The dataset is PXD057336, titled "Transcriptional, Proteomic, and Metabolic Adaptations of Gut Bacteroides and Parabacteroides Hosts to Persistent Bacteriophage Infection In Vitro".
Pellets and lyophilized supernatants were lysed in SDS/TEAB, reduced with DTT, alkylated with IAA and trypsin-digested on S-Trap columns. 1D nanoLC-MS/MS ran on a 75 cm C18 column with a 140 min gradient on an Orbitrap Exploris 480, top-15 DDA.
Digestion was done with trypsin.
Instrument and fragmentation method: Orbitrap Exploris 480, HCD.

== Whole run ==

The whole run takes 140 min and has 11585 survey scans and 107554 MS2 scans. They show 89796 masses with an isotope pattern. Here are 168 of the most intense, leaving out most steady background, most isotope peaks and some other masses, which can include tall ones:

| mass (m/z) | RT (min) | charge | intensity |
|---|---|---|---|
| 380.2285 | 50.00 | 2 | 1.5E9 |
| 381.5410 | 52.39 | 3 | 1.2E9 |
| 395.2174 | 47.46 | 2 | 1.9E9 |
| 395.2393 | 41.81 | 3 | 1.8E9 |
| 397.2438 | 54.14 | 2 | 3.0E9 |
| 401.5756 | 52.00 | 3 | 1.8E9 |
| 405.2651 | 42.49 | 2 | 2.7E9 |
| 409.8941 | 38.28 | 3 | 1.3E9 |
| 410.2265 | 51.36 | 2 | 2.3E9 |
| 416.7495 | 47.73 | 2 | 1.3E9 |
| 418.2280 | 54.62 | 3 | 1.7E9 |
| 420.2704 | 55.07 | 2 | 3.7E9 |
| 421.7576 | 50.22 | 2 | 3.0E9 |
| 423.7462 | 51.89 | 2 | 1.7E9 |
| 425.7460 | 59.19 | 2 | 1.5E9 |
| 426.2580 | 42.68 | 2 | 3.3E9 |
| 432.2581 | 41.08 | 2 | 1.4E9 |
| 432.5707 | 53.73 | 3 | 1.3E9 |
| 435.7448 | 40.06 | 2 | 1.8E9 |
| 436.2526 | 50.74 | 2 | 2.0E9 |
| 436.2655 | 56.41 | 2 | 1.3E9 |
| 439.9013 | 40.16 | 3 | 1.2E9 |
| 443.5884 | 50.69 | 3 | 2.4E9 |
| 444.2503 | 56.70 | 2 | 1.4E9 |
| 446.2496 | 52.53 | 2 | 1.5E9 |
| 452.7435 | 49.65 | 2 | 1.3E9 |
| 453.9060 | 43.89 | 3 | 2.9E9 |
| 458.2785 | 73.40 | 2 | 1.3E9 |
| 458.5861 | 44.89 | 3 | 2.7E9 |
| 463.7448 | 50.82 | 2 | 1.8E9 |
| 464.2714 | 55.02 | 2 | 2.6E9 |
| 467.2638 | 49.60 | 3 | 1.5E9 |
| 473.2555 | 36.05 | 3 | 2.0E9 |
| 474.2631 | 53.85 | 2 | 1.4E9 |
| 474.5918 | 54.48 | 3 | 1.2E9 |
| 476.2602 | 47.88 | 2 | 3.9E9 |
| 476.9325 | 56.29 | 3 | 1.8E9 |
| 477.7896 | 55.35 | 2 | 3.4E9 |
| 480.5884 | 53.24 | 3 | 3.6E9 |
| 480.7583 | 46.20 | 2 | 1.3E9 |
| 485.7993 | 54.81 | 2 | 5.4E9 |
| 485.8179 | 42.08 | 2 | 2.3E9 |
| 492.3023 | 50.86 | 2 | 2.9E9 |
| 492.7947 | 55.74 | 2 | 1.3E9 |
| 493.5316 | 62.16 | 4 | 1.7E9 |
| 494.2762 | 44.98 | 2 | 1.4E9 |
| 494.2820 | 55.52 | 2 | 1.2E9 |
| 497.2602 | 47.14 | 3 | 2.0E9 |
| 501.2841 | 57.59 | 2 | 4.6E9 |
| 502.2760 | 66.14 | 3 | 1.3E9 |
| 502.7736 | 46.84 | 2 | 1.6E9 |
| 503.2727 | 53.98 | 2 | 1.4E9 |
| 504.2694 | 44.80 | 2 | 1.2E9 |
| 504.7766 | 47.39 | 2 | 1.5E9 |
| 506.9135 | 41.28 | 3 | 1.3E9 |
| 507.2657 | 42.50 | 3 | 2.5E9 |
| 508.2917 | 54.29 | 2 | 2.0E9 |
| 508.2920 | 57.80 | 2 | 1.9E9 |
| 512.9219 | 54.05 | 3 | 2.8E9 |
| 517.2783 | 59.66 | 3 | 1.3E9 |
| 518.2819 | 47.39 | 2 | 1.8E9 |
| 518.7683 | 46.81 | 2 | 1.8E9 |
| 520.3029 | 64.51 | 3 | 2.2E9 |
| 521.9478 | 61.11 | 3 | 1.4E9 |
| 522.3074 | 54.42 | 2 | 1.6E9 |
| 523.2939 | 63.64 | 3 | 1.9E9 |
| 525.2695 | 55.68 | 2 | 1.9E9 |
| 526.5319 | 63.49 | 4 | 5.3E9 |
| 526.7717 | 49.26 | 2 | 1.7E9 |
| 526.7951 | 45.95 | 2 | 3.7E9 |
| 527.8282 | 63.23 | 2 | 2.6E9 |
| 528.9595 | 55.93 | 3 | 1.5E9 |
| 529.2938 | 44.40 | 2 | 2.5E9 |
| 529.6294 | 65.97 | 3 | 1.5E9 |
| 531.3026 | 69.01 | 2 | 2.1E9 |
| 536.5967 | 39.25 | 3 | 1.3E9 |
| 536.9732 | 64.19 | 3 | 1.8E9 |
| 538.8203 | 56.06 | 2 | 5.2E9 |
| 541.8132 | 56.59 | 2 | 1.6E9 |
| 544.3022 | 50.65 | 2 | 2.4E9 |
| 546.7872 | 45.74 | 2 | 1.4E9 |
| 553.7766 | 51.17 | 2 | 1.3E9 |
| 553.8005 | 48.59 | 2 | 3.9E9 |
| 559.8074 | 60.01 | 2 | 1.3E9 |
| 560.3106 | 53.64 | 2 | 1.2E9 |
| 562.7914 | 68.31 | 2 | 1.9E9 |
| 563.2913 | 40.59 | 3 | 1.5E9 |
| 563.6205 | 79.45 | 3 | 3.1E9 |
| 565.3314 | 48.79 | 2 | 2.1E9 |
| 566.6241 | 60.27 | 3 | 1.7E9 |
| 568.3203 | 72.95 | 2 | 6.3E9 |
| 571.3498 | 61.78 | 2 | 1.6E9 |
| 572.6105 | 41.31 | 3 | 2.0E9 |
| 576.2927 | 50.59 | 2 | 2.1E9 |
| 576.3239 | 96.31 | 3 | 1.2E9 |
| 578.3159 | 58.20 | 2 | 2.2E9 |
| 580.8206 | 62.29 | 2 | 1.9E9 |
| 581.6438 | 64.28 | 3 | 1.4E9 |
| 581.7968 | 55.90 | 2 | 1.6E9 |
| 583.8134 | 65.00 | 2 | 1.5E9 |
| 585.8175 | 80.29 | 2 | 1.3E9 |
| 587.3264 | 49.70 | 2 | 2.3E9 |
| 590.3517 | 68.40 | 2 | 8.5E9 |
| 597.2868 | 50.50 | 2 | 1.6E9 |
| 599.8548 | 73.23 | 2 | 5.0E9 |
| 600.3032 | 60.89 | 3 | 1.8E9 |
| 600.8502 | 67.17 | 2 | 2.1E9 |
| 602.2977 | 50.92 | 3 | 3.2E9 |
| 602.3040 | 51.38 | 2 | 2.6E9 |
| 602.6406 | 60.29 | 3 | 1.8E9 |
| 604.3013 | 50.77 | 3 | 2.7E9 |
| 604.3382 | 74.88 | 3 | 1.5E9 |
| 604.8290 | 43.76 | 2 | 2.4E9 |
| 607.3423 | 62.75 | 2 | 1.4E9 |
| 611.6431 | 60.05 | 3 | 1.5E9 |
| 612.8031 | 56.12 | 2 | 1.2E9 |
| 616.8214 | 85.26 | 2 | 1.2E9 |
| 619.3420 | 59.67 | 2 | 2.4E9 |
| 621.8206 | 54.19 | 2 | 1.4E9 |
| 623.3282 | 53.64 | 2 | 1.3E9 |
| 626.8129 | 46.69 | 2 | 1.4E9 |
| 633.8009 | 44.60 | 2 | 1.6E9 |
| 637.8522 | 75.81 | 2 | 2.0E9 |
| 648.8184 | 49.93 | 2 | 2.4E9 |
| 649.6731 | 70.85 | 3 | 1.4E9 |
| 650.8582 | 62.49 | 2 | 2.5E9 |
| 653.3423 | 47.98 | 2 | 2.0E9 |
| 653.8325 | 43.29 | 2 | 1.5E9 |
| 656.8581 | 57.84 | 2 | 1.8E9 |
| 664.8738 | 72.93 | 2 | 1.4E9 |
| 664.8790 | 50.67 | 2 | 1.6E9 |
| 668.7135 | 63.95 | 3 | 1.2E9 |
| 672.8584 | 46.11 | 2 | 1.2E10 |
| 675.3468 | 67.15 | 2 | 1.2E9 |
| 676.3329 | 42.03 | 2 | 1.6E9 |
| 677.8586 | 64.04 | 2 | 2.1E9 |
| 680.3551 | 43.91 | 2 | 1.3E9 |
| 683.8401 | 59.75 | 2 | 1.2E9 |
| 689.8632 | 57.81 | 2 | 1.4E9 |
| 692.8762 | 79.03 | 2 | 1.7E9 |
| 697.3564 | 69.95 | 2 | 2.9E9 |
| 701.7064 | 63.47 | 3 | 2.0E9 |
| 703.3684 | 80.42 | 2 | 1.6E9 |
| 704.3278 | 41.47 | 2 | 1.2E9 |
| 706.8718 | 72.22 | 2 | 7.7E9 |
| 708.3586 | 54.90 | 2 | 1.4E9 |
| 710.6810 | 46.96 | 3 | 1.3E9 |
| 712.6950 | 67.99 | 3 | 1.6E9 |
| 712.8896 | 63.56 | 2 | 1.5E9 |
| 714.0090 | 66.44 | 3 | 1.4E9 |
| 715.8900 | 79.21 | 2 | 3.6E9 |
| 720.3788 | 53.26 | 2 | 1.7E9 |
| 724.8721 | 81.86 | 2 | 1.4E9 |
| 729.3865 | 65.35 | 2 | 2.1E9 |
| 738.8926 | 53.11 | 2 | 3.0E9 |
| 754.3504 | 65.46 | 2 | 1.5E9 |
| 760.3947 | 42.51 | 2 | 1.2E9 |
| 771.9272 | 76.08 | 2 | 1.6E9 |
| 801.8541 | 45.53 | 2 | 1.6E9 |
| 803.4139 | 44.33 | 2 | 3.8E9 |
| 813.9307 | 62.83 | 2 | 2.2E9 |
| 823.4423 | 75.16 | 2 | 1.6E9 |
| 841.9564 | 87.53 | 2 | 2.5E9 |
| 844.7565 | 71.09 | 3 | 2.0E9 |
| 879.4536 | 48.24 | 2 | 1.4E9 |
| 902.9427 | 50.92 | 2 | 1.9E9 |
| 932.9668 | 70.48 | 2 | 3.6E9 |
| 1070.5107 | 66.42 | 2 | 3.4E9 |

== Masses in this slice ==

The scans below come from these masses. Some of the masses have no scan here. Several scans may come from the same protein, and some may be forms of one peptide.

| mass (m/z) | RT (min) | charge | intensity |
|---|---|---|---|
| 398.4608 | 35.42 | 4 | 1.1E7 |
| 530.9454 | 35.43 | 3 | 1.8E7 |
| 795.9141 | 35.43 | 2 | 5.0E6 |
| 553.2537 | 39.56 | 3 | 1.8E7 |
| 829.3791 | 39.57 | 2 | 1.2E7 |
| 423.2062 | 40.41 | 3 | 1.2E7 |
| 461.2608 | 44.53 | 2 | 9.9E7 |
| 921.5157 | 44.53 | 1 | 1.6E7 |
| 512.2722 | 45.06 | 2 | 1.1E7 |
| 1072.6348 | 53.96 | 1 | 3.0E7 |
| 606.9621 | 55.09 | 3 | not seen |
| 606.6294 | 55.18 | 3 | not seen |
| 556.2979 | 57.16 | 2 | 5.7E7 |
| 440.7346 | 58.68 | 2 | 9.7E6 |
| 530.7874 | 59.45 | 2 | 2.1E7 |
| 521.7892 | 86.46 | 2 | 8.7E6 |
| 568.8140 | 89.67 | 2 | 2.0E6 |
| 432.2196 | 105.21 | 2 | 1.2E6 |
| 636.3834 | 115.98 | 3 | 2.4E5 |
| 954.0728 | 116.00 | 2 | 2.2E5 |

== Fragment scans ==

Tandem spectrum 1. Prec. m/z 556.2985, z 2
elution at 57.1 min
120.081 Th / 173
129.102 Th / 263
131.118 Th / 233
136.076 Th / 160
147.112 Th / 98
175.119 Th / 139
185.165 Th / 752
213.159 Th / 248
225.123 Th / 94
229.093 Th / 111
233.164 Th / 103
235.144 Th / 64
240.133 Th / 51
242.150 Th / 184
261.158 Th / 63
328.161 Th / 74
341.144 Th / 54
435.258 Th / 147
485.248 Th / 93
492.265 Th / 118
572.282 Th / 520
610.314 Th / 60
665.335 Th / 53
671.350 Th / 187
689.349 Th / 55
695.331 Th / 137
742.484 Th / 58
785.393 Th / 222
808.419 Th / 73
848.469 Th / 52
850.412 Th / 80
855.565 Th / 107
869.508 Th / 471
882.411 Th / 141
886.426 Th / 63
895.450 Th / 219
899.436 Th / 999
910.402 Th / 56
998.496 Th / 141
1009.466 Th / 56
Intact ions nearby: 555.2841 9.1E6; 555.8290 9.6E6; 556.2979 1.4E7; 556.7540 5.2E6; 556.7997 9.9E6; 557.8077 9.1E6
Sequences that fit:
1. LVNNVSYFR	0.99
Marked peaks: 175.12: y1; 485.25: y3; 572.28: y4; 671.35: y5; 785.39: y6; 899.44: y7; 998.50: y8; 213.16: b2; 882.41: y7-NH3; 610.31: b6-NH3; 185.17: a2; 229.09: internal NN; 328.16: internal VNN; 120.08: imm. F; 136.08: imm. Y

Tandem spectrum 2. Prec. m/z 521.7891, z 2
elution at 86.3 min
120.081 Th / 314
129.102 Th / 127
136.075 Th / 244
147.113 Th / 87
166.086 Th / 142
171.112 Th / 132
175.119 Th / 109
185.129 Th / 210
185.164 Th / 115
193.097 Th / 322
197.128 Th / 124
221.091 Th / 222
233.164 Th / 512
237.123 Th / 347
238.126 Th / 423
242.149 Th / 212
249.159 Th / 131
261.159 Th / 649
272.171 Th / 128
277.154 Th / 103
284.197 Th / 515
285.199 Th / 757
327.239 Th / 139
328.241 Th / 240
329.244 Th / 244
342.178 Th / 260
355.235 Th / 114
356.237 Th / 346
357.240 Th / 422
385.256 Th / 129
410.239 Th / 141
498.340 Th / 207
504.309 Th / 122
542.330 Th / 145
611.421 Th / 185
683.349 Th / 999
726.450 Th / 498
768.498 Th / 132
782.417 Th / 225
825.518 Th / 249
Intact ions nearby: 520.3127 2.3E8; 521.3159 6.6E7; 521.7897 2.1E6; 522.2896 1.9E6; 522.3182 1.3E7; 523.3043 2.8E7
Sequences that fit:
1. FLVPFYTR	0.90
Marked peaks: 175.12: y1; 683.35: y5; 342.18: y5²⁺; 782.42: y6; 261.16: b2; 233.16: a2; 120.08: imm. F; 136.08: imm. Y

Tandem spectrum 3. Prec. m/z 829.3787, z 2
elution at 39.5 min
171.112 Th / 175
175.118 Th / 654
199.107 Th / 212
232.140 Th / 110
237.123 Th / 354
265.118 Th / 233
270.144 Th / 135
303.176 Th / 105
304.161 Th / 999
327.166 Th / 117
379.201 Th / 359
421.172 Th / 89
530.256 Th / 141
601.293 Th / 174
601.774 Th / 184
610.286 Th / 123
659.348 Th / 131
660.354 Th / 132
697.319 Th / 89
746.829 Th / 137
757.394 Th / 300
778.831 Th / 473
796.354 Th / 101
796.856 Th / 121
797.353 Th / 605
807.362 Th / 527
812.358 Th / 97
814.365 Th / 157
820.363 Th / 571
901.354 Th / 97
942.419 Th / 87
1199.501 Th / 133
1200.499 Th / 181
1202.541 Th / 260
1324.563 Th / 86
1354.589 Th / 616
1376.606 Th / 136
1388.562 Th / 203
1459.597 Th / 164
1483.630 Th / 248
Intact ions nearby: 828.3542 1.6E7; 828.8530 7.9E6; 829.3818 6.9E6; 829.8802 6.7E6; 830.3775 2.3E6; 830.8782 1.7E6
Sequences that fit:
1. TYSSPYSDRAPEER	0.99
Marked peaks: 175.12: y1; 304.16: y2; 530.26: y4; 601.29: y5; 757.39: y6; 610.29: y10²⁺; 697.32: y12²⁺; 265.12: b2; 901.35: b8; 1354.59: b12; 1483.63: b13; 942.42: y8-NH3; 1202.54: y10-NH3; 601.77: y10-NH3²⁺; 1376.61: y12-NH3; 421.17: b4-H2O; 237.12: a2; 820.36: precursor-H2O²⁺
Looks chimeric with: TPAGM[Oxidation]SC[Carbamidomethyl]GSMGPTTAGR, charge 2, m/z 827.85; its peaks: 199.11: b2; 232.14: y2; 270.14: b3; 303.18: y3; 327.17: b4; 659.35: y7

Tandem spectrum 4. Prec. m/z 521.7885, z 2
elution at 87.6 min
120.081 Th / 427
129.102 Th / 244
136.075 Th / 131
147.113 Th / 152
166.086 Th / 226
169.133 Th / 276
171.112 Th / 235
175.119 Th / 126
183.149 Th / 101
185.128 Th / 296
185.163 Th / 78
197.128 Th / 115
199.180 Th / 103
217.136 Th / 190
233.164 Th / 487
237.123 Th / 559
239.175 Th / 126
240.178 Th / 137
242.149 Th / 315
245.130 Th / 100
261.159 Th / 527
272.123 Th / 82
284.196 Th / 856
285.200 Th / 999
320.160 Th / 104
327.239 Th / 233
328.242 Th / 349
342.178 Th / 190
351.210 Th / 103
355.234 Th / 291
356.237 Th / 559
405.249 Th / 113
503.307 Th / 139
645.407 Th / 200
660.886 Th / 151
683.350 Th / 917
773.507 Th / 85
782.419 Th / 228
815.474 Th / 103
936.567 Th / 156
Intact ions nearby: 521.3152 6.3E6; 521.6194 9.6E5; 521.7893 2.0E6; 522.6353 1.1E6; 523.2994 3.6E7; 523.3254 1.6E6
Same precursor as scan 2. Recurring here: scan 2's b2, y1, y5, y5²⁺ and y6.
Sequences that fit:
1. FLVPFYTR	0.90
Marked peaks: 175.12: y1; 683.35: y5; 342.18: y5²⁺; 782.42: y6; 261.16: b2; 233.16: a2; 120.08: imm. F; 136.08: imm. Y

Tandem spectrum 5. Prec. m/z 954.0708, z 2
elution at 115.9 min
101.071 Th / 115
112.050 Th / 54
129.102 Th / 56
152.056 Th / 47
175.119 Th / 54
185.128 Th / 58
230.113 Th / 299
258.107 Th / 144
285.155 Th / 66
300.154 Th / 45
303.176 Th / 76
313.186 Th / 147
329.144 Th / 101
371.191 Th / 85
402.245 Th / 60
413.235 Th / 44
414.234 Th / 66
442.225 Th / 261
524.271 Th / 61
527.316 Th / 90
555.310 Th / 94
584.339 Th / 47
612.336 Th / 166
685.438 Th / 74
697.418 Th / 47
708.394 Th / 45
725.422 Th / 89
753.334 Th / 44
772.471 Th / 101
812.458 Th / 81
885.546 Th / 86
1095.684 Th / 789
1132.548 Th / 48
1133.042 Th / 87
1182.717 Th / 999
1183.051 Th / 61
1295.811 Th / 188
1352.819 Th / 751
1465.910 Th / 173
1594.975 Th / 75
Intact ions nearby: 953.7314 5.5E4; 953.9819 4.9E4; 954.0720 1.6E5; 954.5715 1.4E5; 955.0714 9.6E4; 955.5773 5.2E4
Sequences that fit:
1. LAQELGISPILSGLLVQR	0.99
Marked peaks: 175.12: y1; 303.18: y2; 402.25: y3; 685.44: y6; 772.47: y7; 885.55: y8; 1095.68: y10; 1182.72: y11; 1295.81: y12; 1352.82: y13; 1465.91: y14; 1594.98: y15; 185.13: b2; 313.19: b3; 442.23: b4; 555.31: b5; 612.34: b6; 725.42: b7; 812.46: b8; 708.39: b7-NH3; 414.23: a4; 527.32: a5; 584.34: a6; 697.42: a7; 230.11: internal QE-CO; 258.11: internal QE; 300.15: internal ELG; 329.14: internal AQE; 371.19: internal QEL; 413.24: internal ELGI; 101.07: imm. Q

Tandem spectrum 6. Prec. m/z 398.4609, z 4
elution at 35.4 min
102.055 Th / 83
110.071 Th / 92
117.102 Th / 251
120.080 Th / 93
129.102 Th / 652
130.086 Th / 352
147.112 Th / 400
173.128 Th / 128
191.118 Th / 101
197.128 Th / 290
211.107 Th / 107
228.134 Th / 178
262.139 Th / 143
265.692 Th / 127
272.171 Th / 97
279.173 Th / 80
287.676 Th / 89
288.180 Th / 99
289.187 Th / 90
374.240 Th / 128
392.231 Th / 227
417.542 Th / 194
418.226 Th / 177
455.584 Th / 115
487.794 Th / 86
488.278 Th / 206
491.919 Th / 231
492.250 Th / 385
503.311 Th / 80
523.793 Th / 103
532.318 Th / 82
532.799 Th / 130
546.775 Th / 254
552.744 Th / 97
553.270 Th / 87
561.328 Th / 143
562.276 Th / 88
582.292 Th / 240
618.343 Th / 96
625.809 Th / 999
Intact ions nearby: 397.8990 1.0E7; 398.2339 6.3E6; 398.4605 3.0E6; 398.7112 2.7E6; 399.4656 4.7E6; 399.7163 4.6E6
Sequences that fit:
1. VQISAGHEKEHLDK	0.90
Marked peaks: 147.11: y1; 262.14: y2; 546.78: y9²⁺; 582.29: y10²⁺; 625.81: y11²⁺; 417.54: y11³⁺; 228.13: b2; 129.10: y1-H2O; 130.09: y1-NH3; 211.11: b2-NH3; 102.06: imm. E; 110.07: imm. H
Looks chimeric with: AFRKASLEAAK, charge 3, m/z 397.90; its peaks: 289.19: y3; 418.23: y4; 503.31: b4; 618.34: y6

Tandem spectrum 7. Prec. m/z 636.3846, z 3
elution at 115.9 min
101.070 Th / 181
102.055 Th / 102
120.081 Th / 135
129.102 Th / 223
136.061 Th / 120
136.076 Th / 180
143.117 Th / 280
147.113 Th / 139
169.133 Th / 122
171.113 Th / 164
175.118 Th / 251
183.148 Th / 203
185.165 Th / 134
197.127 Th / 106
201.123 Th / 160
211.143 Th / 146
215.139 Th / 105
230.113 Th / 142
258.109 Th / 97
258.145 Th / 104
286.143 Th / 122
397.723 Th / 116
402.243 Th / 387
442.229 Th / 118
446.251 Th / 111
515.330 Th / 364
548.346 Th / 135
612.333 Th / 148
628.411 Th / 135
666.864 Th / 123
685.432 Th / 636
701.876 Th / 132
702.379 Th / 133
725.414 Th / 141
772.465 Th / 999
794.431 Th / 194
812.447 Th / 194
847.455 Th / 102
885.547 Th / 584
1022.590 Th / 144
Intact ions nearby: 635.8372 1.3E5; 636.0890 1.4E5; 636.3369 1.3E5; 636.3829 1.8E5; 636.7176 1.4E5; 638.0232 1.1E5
The same neutral mass as scan 5, in a different charge state and at about the same time. Recurring here: scan 5's b6, b7, b8, y1, y3, y6, y7 and y8.
Sequences that fit:
1. LAQELGISPILSGLLVQR	0.99
Marked peaks: 175.12: y1; 402.24: y3; 515.33: y4; 628.41: y5; 685.43: y6; 772.47: y7; 885.55: y8; 548.35: y10²⁺; 442.23: b4; 612.33: b6; 725.41: b7; 812.45: b8; 1022.59: b10; 794.43: b8-H2O; 143.12: internal LG-CO; 171.11: internal LG; 183.15: internal PI-CO; 201.12: internal IS; 211.14: internal PI; 230.11: internal QE-CO; 258.11: internal QE; 258.15: internal GIS; 101.07: imm. Q; 102.06: imm. E

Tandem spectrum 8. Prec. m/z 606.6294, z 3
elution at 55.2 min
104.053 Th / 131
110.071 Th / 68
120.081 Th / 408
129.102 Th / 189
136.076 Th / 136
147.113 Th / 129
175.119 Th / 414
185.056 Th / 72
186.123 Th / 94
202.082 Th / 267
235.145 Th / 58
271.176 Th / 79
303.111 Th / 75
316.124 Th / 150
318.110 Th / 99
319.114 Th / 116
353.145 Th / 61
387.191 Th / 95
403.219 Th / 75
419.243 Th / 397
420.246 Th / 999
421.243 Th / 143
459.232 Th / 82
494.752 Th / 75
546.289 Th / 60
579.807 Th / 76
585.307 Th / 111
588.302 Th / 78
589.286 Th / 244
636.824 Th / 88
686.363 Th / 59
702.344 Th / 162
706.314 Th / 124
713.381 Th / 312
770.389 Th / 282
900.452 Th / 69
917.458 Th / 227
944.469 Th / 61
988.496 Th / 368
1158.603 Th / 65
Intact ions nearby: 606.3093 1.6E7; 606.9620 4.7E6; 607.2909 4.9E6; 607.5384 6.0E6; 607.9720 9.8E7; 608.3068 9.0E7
Sequences that fit:
1. SNNVMNGIAFGQSSHVR	0.99
Marked peaks: 175.12: y1; 585.31: y5; 770.39: y7; 917.46: y8; 459.23: y8²⁺; 988.50: y9; 494.75: y9²⁺; 1158.60: y11; 579.81: y11²⁺; 636.82: y12²⁺; 702.34: y13²⁺; 202.08: b2; 316.12: b3; 185.06: b2-NH3; 303.11: internal MNG; 104.05: imm. M; 110.07: imm. H; 120.08: imm. F

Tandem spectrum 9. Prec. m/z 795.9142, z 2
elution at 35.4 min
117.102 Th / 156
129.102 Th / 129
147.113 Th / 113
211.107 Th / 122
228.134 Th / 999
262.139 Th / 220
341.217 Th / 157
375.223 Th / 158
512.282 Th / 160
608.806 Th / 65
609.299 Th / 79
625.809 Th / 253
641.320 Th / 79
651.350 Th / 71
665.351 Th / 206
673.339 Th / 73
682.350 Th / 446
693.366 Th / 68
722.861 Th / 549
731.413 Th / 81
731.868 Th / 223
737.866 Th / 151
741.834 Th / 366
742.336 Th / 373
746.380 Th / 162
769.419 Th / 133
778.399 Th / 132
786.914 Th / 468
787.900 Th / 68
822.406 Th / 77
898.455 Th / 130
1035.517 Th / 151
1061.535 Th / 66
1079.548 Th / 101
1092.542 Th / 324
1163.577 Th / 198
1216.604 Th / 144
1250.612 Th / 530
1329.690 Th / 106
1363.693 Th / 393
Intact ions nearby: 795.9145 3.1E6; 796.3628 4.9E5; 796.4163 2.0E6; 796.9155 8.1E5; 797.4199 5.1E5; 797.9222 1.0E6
The same neutral mass as scan 6, at another charge and at about the same time. The peaks in common include that scan's b2, y1, y2 and y11²⁺.
Sequences that fit:
1. VQISAGHEKEHLDK	0.99
Marked peaks: 147.11: y1; 262.14: y2; 375.22: y3; 512.28: y4; 641.32: y5; 769.42: y6; 898.46: y7; 1035.52: y8; 1092.54: y9; 1163.58: y10; 1250.61: y11; 625.81: y11²⁺; 1363.69: y12; 682.35: y12²⁺; 746.38: y13²⁺; 228.13: b2; 341.22: b3; 693.37: b7; 822.41: b8; 1079.55: b10; 1216.60: b11; 608.81: b11²⁺; 1329.69: b12; 665.35: b12²⁺; 722.86: b13²⁺; 129.10: y1-H2O; 673.34: y12-H2O²⁺; 737.87: y13-NH3²⁺; 211.11: b2-NH3; 1061.54: b10-H2O; 786.91: precursor-H2O²⁺

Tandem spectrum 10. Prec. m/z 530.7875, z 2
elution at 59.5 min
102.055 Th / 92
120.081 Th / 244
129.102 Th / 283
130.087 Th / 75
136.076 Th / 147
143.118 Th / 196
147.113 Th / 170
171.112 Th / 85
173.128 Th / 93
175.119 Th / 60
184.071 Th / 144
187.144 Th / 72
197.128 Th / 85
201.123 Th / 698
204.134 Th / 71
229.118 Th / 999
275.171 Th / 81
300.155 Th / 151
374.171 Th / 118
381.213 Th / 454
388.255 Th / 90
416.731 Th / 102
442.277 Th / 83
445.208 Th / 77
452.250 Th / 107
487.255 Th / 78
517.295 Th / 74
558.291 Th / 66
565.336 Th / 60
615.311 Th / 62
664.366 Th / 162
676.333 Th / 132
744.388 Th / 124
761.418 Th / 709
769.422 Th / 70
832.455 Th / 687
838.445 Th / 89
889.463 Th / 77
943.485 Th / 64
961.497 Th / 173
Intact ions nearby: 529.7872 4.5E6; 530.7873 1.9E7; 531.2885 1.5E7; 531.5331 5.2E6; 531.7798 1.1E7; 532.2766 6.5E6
Sequences that fit:
1. VEAPFEIQK	0.99
Marked peaks: 147.11: y1; 275.17: y2; 388.26: y3; 517.30: y4; 664.37: y5; 761.42: y6; 381.21: y6²⁺; 832.46: y7; 416.73: y7²⁺; 961.50: y8; 229.12: b2; 300.16: b3; 129.10: y1-H2O; 130.09: y1-NH3; 744.39: y6-NH3; 943.49: y8-H2O; 201.12: a2; 374.17: internal PFE; 445.21: internal EAPF; 487.26: internal PFEI; 615.31: internal PFEIQ; 102.06: imm. E; 120.08: imm. F

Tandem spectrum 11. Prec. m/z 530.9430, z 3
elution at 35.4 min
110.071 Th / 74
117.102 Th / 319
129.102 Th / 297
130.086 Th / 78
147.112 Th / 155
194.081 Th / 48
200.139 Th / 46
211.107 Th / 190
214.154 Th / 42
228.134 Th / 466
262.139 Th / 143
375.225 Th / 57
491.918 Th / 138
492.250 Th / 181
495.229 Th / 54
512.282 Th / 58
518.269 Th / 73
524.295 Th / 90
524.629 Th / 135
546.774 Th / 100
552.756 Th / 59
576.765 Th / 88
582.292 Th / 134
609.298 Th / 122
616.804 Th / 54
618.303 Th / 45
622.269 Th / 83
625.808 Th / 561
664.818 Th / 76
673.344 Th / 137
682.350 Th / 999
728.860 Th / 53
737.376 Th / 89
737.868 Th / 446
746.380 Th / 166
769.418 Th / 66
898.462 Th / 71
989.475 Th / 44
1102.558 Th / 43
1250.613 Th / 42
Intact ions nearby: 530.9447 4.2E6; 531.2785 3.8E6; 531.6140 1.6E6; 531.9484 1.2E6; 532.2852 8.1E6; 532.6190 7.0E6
The same neutral mass as scan 9, in a different charge state and at about the same time. The peaks in common include scan 9's y3, y4, y6, y7, y11, y11²⁺, y12²⁺ and y13²⁺.
Sequences that fit:
1. VQISAGHEKEHLDK	0.99
Marked peaks: 147.11: y1; 262.14: y2; 375.23: y3; 512.28: y4; 769.42: y6; 898.46: y7; 546.77: y9²⁺; 582.29: y10²⁺; 1250.61: y11; 625.81: y11²⁺; 682.35: y12²⁺; 746.38: y13²⁺; 228.13: b2; 129.10: y1-H2O; 130.09: y1-NH3; 616.80: y11-H2O²⁺; 673.34: y12-H2O²⁺; 737.38: y13-H2O²⁺; 737.87: y13-NH3²⁺; 211.11: b2-NH3; 200.14: a2; 110.07: imm. H

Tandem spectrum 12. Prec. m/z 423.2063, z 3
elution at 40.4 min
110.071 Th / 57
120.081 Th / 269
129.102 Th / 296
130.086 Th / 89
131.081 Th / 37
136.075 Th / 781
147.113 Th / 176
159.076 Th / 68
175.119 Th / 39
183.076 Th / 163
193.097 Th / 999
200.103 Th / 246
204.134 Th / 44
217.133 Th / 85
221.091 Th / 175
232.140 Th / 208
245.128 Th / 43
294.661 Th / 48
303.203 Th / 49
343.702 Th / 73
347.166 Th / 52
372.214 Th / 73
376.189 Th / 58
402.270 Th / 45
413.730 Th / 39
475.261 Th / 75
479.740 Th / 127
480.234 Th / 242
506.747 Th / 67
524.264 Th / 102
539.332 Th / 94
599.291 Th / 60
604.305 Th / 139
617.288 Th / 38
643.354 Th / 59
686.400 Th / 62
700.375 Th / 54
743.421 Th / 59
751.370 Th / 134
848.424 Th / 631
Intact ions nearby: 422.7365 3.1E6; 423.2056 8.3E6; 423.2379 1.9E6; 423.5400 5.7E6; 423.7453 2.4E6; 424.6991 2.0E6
Sequences that fit:
1. GYAQPFEKDGR	0.99
Marked peaks: 175.12: y1; 232.14: y2; 347.17: y3; 475.26: y4; 604.31: y5; 751.37: y6; 376.19: y6²⁺; 848.42: y7; 524.26: y9²⁺; 221.09: b2; 479.74: y8-H2O²⁺; 480.23: y8-NH3²⁺; 193.10: a2; 200.10: internal AQ; 217.13: internal PF-CO; 245.13: internal PF; 617.29: internal PFEKD; 120.08: imm. F; 136.08: imm. Y

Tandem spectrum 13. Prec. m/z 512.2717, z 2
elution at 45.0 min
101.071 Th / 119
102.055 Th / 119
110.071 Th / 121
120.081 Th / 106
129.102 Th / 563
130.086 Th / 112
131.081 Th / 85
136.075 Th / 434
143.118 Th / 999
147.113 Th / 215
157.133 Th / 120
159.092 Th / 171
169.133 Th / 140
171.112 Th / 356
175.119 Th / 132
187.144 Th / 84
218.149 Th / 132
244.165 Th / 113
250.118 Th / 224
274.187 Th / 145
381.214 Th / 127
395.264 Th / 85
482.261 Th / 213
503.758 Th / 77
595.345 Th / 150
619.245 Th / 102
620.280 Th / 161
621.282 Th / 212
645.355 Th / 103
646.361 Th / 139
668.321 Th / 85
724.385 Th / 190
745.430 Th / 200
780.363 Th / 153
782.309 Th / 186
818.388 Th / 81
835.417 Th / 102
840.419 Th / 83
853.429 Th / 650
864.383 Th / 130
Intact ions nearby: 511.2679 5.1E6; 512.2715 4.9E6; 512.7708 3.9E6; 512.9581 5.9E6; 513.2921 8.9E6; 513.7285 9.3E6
Sequences that fit:
1. AVEEITYAK	0.99
Marked peaks: 147.11: y1; 218.15: y2; 381.21: y3; 482.26: y4; 595.35: y5; 724.39: y6; 853.43: y7; 171.11: b2; 129.10: y1-H2O; 130.09: y1-NH3; 835.42: y7-H2O; 143.12: a2; 503.76: precursor-NH3²⁺; 102.06: imm. E; 136.08: imm. Y

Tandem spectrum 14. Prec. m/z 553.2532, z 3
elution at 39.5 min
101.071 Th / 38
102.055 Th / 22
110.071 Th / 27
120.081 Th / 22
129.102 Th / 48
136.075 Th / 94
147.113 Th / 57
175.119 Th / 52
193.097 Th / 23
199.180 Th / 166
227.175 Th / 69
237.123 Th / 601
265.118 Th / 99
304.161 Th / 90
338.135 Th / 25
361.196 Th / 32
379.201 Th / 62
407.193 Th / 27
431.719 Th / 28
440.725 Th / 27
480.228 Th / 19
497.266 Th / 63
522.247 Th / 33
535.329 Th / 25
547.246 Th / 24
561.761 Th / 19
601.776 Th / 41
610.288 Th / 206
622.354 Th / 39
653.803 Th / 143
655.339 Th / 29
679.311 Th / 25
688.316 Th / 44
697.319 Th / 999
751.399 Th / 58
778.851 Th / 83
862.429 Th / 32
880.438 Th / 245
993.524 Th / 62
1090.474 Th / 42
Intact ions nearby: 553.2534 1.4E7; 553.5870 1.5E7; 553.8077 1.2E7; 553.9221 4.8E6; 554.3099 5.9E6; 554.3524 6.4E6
The same neutral mass as scan 3, at another charge and at about the same time. Shared peaks include that scan's b2, y1, y2, y10²⁺ and y12²⁺.
Sequences that fit:
1. TYSSPYSDRAPEER	0.99
Marked peaks: 175.12: y1; 304.16: y2; 379.20: y6²⁺; 480.23: y8²⁺; 561.76: y9²⁺; 610.29: y10²⁺; 653.80: y11²⁺; 697.32: y12²⁺; 778.85: y13²⁺; 265.12: b2; 601.78: y10-NH3²⁺; 688.32: y12-H2O²⁺; 237.12: a2; 547.25: precursor-H2O³⁺; 338.14: internal YSS; 102.06: imm. E; 136.08: imm. Y
Looks chimeric with: LLEESPYKK, charge 2, m/z 553.81; its peaks: 147.11: y1; 227.18: b2; 622.35: y5; 751.40: y6; 880.44: y7; 993.52: y8

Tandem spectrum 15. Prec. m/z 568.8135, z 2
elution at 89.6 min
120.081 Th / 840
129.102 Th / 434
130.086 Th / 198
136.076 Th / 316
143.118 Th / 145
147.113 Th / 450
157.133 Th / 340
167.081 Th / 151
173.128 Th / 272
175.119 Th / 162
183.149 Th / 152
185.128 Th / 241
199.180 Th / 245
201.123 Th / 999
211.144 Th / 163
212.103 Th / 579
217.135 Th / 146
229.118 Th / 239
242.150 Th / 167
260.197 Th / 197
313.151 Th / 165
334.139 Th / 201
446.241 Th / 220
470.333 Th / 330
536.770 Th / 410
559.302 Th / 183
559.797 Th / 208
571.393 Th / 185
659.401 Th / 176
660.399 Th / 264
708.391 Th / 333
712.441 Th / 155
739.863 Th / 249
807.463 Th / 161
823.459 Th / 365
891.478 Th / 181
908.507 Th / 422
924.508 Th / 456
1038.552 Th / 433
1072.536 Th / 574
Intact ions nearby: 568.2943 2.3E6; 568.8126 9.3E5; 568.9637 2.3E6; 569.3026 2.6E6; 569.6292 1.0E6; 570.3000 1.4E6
Sequences that fit:
1. DITVSDIVFK	0.90
Marked peaks: 147.11: y1; 708.39: y6; 807.46: y7; 908.51: y8; 229.12: b2; 129.10: y1-H2O; 130.09: y1-NH3; 891.48: y8-NH3; 446.24: y8-NH3²⁺; 201.12: a2; 120.08: imm. F

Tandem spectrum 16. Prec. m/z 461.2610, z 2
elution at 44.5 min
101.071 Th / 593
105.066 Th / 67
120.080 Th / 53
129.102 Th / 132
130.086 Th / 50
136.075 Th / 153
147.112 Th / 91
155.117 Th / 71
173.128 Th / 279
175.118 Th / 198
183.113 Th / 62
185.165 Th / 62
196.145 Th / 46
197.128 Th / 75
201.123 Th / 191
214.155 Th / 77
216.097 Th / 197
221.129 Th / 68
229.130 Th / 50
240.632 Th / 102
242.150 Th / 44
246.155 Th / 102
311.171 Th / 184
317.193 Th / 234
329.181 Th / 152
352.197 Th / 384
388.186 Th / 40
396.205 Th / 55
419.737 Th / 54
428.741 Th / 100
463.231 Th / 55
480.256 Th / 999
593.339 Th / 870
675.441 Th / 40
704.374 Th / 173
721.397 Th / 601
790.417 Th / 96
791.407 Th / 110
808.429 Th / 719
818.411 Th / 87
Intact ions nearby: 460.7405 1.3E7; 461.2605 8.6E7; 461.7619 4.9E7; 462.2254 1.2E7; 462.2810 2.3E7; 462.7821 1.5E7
Sequences that fit:
1. LSQIYAAR	0.99
Marked peaks: 175.12: y1; 246.16: y2; 317.19: y3; 480.26: y4; 240.63: y4²⁺; 593.34: y5; 721.40: y6; 808.43: y7; 201.12: b2; 329.18: b3; 229.13: y2-NH3; 463.23: y4-NH3; 704.37: y6-NH3; 790.42: y7-H2O; 791.41: y7-NH3; 396.21: y7-NH3²⁺; 183.11: b2-H2O; 311.17: b3-H2O; 173.13: a2; 214.16: internal QI-CO; 216.10: internal SQ; 242.15: internal QI; 101.07: imm. Q; 136.08: imm. Y

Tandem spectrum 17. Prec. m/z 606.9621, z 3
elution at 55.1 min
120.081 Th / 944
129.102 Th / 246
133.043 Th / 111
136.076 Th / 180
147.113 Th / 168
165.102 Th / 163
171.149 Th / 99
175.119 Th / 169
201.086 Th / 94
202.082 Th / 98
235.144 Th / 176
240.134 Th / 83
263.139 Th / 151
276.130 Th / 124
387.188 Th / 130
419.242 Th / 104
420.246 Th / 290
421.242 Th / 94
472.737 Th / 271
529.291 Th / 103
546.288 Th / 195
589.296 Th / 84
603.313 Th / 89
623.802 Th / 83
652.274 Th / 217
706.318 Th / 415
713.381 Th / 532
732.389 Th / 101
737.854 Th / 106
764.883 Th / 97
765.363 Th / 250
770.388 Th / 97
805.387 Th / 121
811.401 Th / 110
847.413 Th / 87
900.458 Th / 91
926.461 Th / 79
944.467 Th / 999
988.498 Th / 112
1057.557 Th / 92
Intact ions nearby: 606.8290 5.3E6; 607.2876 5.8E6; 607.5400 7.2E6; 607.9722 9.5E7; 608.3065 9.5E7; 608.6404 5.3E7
Sequences that fit:
1. SNNVMNGIAFGQSSHVR at M+1	0.60
2. other	0.40
Marked peaks: 175.12: y1; 770.39: y7; 988.50: y9; 202.08: b2; 120.08: imm. F

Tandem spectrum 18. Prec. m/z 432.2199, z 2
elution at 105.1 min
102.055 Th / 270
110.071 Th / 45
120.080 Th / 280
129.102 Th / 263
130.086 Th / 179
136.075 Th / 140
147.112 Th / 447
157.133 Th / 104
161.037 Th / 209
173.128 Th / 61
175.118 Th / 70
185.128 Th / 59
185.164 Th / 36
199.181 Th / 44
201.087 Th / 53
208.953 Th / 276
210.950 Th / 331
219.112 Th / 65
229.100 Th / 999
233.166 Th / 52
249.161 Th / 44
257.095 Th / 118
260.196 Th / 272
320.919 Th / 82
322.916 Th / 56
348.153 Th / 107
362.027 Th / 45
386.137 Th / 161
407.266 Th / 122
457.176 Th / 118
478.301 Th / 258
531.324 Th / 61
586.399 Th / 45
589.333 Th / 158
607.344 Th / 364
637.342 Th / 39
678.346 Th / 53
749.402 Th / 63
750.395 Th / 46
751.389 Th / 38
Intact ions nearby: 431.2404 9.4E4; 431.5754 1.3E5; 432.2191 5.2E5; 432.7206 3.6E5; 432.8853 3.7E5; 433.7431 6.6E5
Sequences that fit:
1. C[Pyro-carbamidomethyl]IEAFIK	0.70
2. other	0.30
Marked peaks: 147.11: y1; 260.20: y2; 407.27: y3; 478.30: y4; 607.34: y5; 257.10: b2; 386.14: b3; 457.18: b4; 129.10: y1-H2O; 130.09: y1-NH3; 589.33: y5-H2O; 229.10: a2; 201.09: internal EA; 219.11: internal AF; 348.15: internal EAF; 102.06: imm. E; 120.08: imm. F

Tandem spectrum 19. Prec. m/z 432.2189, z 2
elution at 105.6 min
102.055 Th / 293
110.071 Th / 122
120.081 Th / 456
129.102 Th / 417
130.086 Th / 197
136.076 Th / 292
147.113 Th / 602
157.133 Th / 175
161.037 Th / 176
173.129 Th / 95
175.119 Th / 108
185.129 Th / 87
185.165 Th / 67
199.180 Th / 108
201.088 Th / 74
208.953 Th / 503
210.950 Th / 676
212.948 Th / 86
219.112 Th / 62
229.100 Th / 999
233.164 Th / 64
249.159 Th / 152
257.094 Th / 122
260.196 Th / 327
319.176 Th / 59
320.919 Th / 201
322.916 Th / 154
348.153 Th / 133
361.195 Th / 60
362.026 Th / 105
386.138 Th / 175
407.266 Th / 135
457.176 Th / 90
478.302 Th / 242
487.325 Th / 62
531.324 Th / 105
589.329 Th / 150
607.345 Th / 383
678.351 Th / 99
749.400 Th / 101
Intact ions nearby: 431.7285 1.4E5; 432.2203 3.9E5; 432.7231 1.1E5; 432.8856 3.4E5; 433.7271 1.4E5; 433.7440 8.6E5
Sequences that fit:
1. C[Pyro-carbamidomethyl]IEAFIK	0.70
2. other	0.30
Marked peaks: 147.11: y1; 260.20: y2; 407.27: y3; 478.30: y4; 607.35: y5; 257.09: b2; 386.14: b3; 457.18: b4; 129.10: y1-H2O; 130.09: y1-NH3; 589.33: y5-H2O; 229.10: a2; 201.09: internal EA; 219.11: internal AF; 348.15: internal EAF; 102.06: imm. E; 120.08: imm. F

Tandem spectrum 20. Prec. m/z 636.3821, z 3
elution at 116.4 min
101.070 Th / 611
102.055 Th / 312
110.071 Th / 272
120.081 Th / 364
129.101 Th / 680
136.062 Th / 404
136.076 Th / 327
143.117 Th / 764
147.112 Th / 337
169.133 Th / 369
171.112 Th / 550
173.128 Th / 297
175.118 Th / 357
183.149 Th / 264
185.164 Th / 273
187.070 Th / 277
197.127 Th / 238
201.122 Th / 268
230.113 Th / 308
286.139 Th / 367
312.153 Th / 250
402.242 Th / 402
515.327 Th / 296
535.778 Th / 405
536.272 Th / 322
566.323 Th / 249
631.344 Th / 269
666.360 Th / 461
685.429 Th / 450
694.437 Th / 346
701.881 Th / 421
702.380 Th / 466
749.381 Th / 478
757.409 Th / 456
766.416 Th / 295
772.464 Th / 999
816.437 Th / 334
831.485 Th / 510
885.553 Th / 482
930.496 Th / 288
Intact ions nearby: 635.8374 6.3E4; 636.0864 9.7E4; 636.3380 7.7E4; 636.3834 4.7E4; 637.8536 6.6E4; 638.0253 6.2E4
The same neutral mass as scan 5, in a different charge state and at about the same time. The peaks in common include scan 5's y1, y3, y6, y7 and y8.
Sequences that fit:
1. LAQELGISPILSGLLVQR	0.90
Marked peaks: 175.12: y1; 402.24: y3; 515.33: y4; 685.43: y6; 772.46: y7; 885.55: y8; 101.07: imm. Q; 102.06: imm. E

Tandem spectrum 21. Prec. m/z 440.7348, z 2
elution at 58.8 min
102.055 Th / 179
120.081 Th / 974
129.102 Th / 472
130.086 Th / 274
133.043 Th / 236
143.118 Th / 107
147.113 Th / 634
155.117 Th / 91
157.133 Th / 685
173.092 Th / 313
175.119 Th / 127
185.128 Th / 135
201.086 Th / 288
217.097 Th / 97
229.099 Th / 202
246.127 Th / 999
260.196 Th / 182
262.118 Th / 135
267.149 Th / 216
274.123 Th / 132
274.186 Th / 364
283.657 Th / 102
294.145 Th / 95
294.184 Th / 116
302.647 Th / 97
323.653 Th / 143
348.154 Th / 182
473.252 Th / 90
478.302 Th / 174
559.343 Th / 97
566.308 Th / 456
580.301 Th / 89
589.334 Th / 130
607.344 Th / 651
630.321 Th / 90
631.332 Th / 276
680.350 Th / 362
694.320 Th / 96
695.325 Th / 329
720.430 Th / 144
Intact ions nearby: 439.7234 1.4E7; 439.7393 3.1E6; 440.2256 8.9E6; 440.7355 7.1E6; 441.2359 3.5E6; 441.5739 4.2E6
Sequences that fit:
1. C[Carbamidomethyl]IEAFIK	0.99
Marked peaks: 147.11: y1; 260.20: y2; 478.30: y4; 607.34: y5; 720.43: y6; 274.12: b2; 129.10: y1-H2O; 130.09: y1-NH3; 589.33: y5-H2O; 133.04: a1; 246.13: a2; 173.09: internal EA-CO; 201.09: internal EA; 348.15: internal EAF; 102.06: imm. E; 120.08: imm. F

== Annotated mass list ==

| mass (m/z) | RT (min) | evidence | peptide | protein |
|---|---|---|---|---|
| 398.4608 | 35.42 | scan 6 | VQISAGHEKEHLDK | kbl |
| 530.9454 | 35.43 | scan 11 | VQISAGHEKEHLDK | kbl |
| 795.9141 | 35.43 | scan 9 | VQISAGHEKEHLDK | kbl |
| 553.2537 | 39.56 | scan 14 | TYSSPYSDRAPEER | AAA family ATPase (A0A3E4KQW4) |
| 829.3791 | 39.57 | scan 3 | TYSSPYSDRAPEER | AAA family ATPase (A0A3E4KQW4) |
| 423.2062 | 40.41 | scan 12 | GYAQPFEKDGR | AAA family ATPase (A0A3E4KQW4) |
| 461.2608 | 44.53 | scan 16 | LSQIYAAR | kbl |
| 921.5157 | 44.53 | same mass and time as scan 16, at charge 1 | LSQIYAAR | kbl |
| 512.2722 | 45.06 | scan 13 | AVEEITYAK | recJ |
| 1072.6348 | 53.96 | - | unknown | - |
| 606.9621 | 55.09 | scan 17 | SNNVMNGIAFGQSSHVR at M+1 (uncertain) | recJ, if the peptide is right |
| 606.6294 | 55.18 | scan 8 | SNNVMNGIAFGQSSHVR | recJ |
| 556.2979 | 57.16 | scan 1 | LVNNVSYFR | kbl |
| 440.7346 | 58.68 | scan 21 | C[Carbamidomethyl]IEAFIK | kbl |
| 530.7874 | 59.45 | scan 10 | VEAPFEIQK | AAA family ATPase (A0A3E4KQW4) |
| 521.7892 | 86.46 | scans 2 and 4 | FLVPFYTR | AAA family ATPase (A0A3E4KQW4) |
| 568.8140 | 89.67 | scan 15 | DITVSDIVFK | recJ |
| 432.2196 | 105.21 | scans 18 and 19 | C[Pyro-carbamidomethyl]IEAFIK (uncertain) | kbl, if the peptide is right |
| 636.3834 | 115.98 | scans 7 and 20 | LAQELGISPILSGLLVQR | recJ |
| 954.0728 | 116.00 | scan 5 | LAQELGISPILSGLLVQR | recJ |

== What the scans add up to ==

- Scans 1, 6, 9, 11, 16 and 21: 4 peptides of 2-amino-3-ketobutyrate coenzyme A ligase (kbl, A0A6N2VYE3, Bacteroides intestinalis). These scans cover residues 299-307, 334-341 and 366-386 of its 396 residues. Scans 18 and 19 may belong here too.
- Scans 2, 3, 4, 10, 12 and 14: 4 peptides of AAA family ATPase (DWX27_23400, A0A3E4KQW4, Bacteroides intestinalis). These scans cover residues 115-128, 370-377, 381-389 and 483-493 of its 518 residues.
- Scans 5, 7, 8, 13, 15 and 20: 4 peptides of Single-stranded-DNA-specific exonuclease RecJ (recJ, A0A3E4KZ91, Bacteroides intestinalis). These scans cover residues 21-38, 150-158, 275-284 and 521-537 of its 571 residues. Scan 17 may belong here too.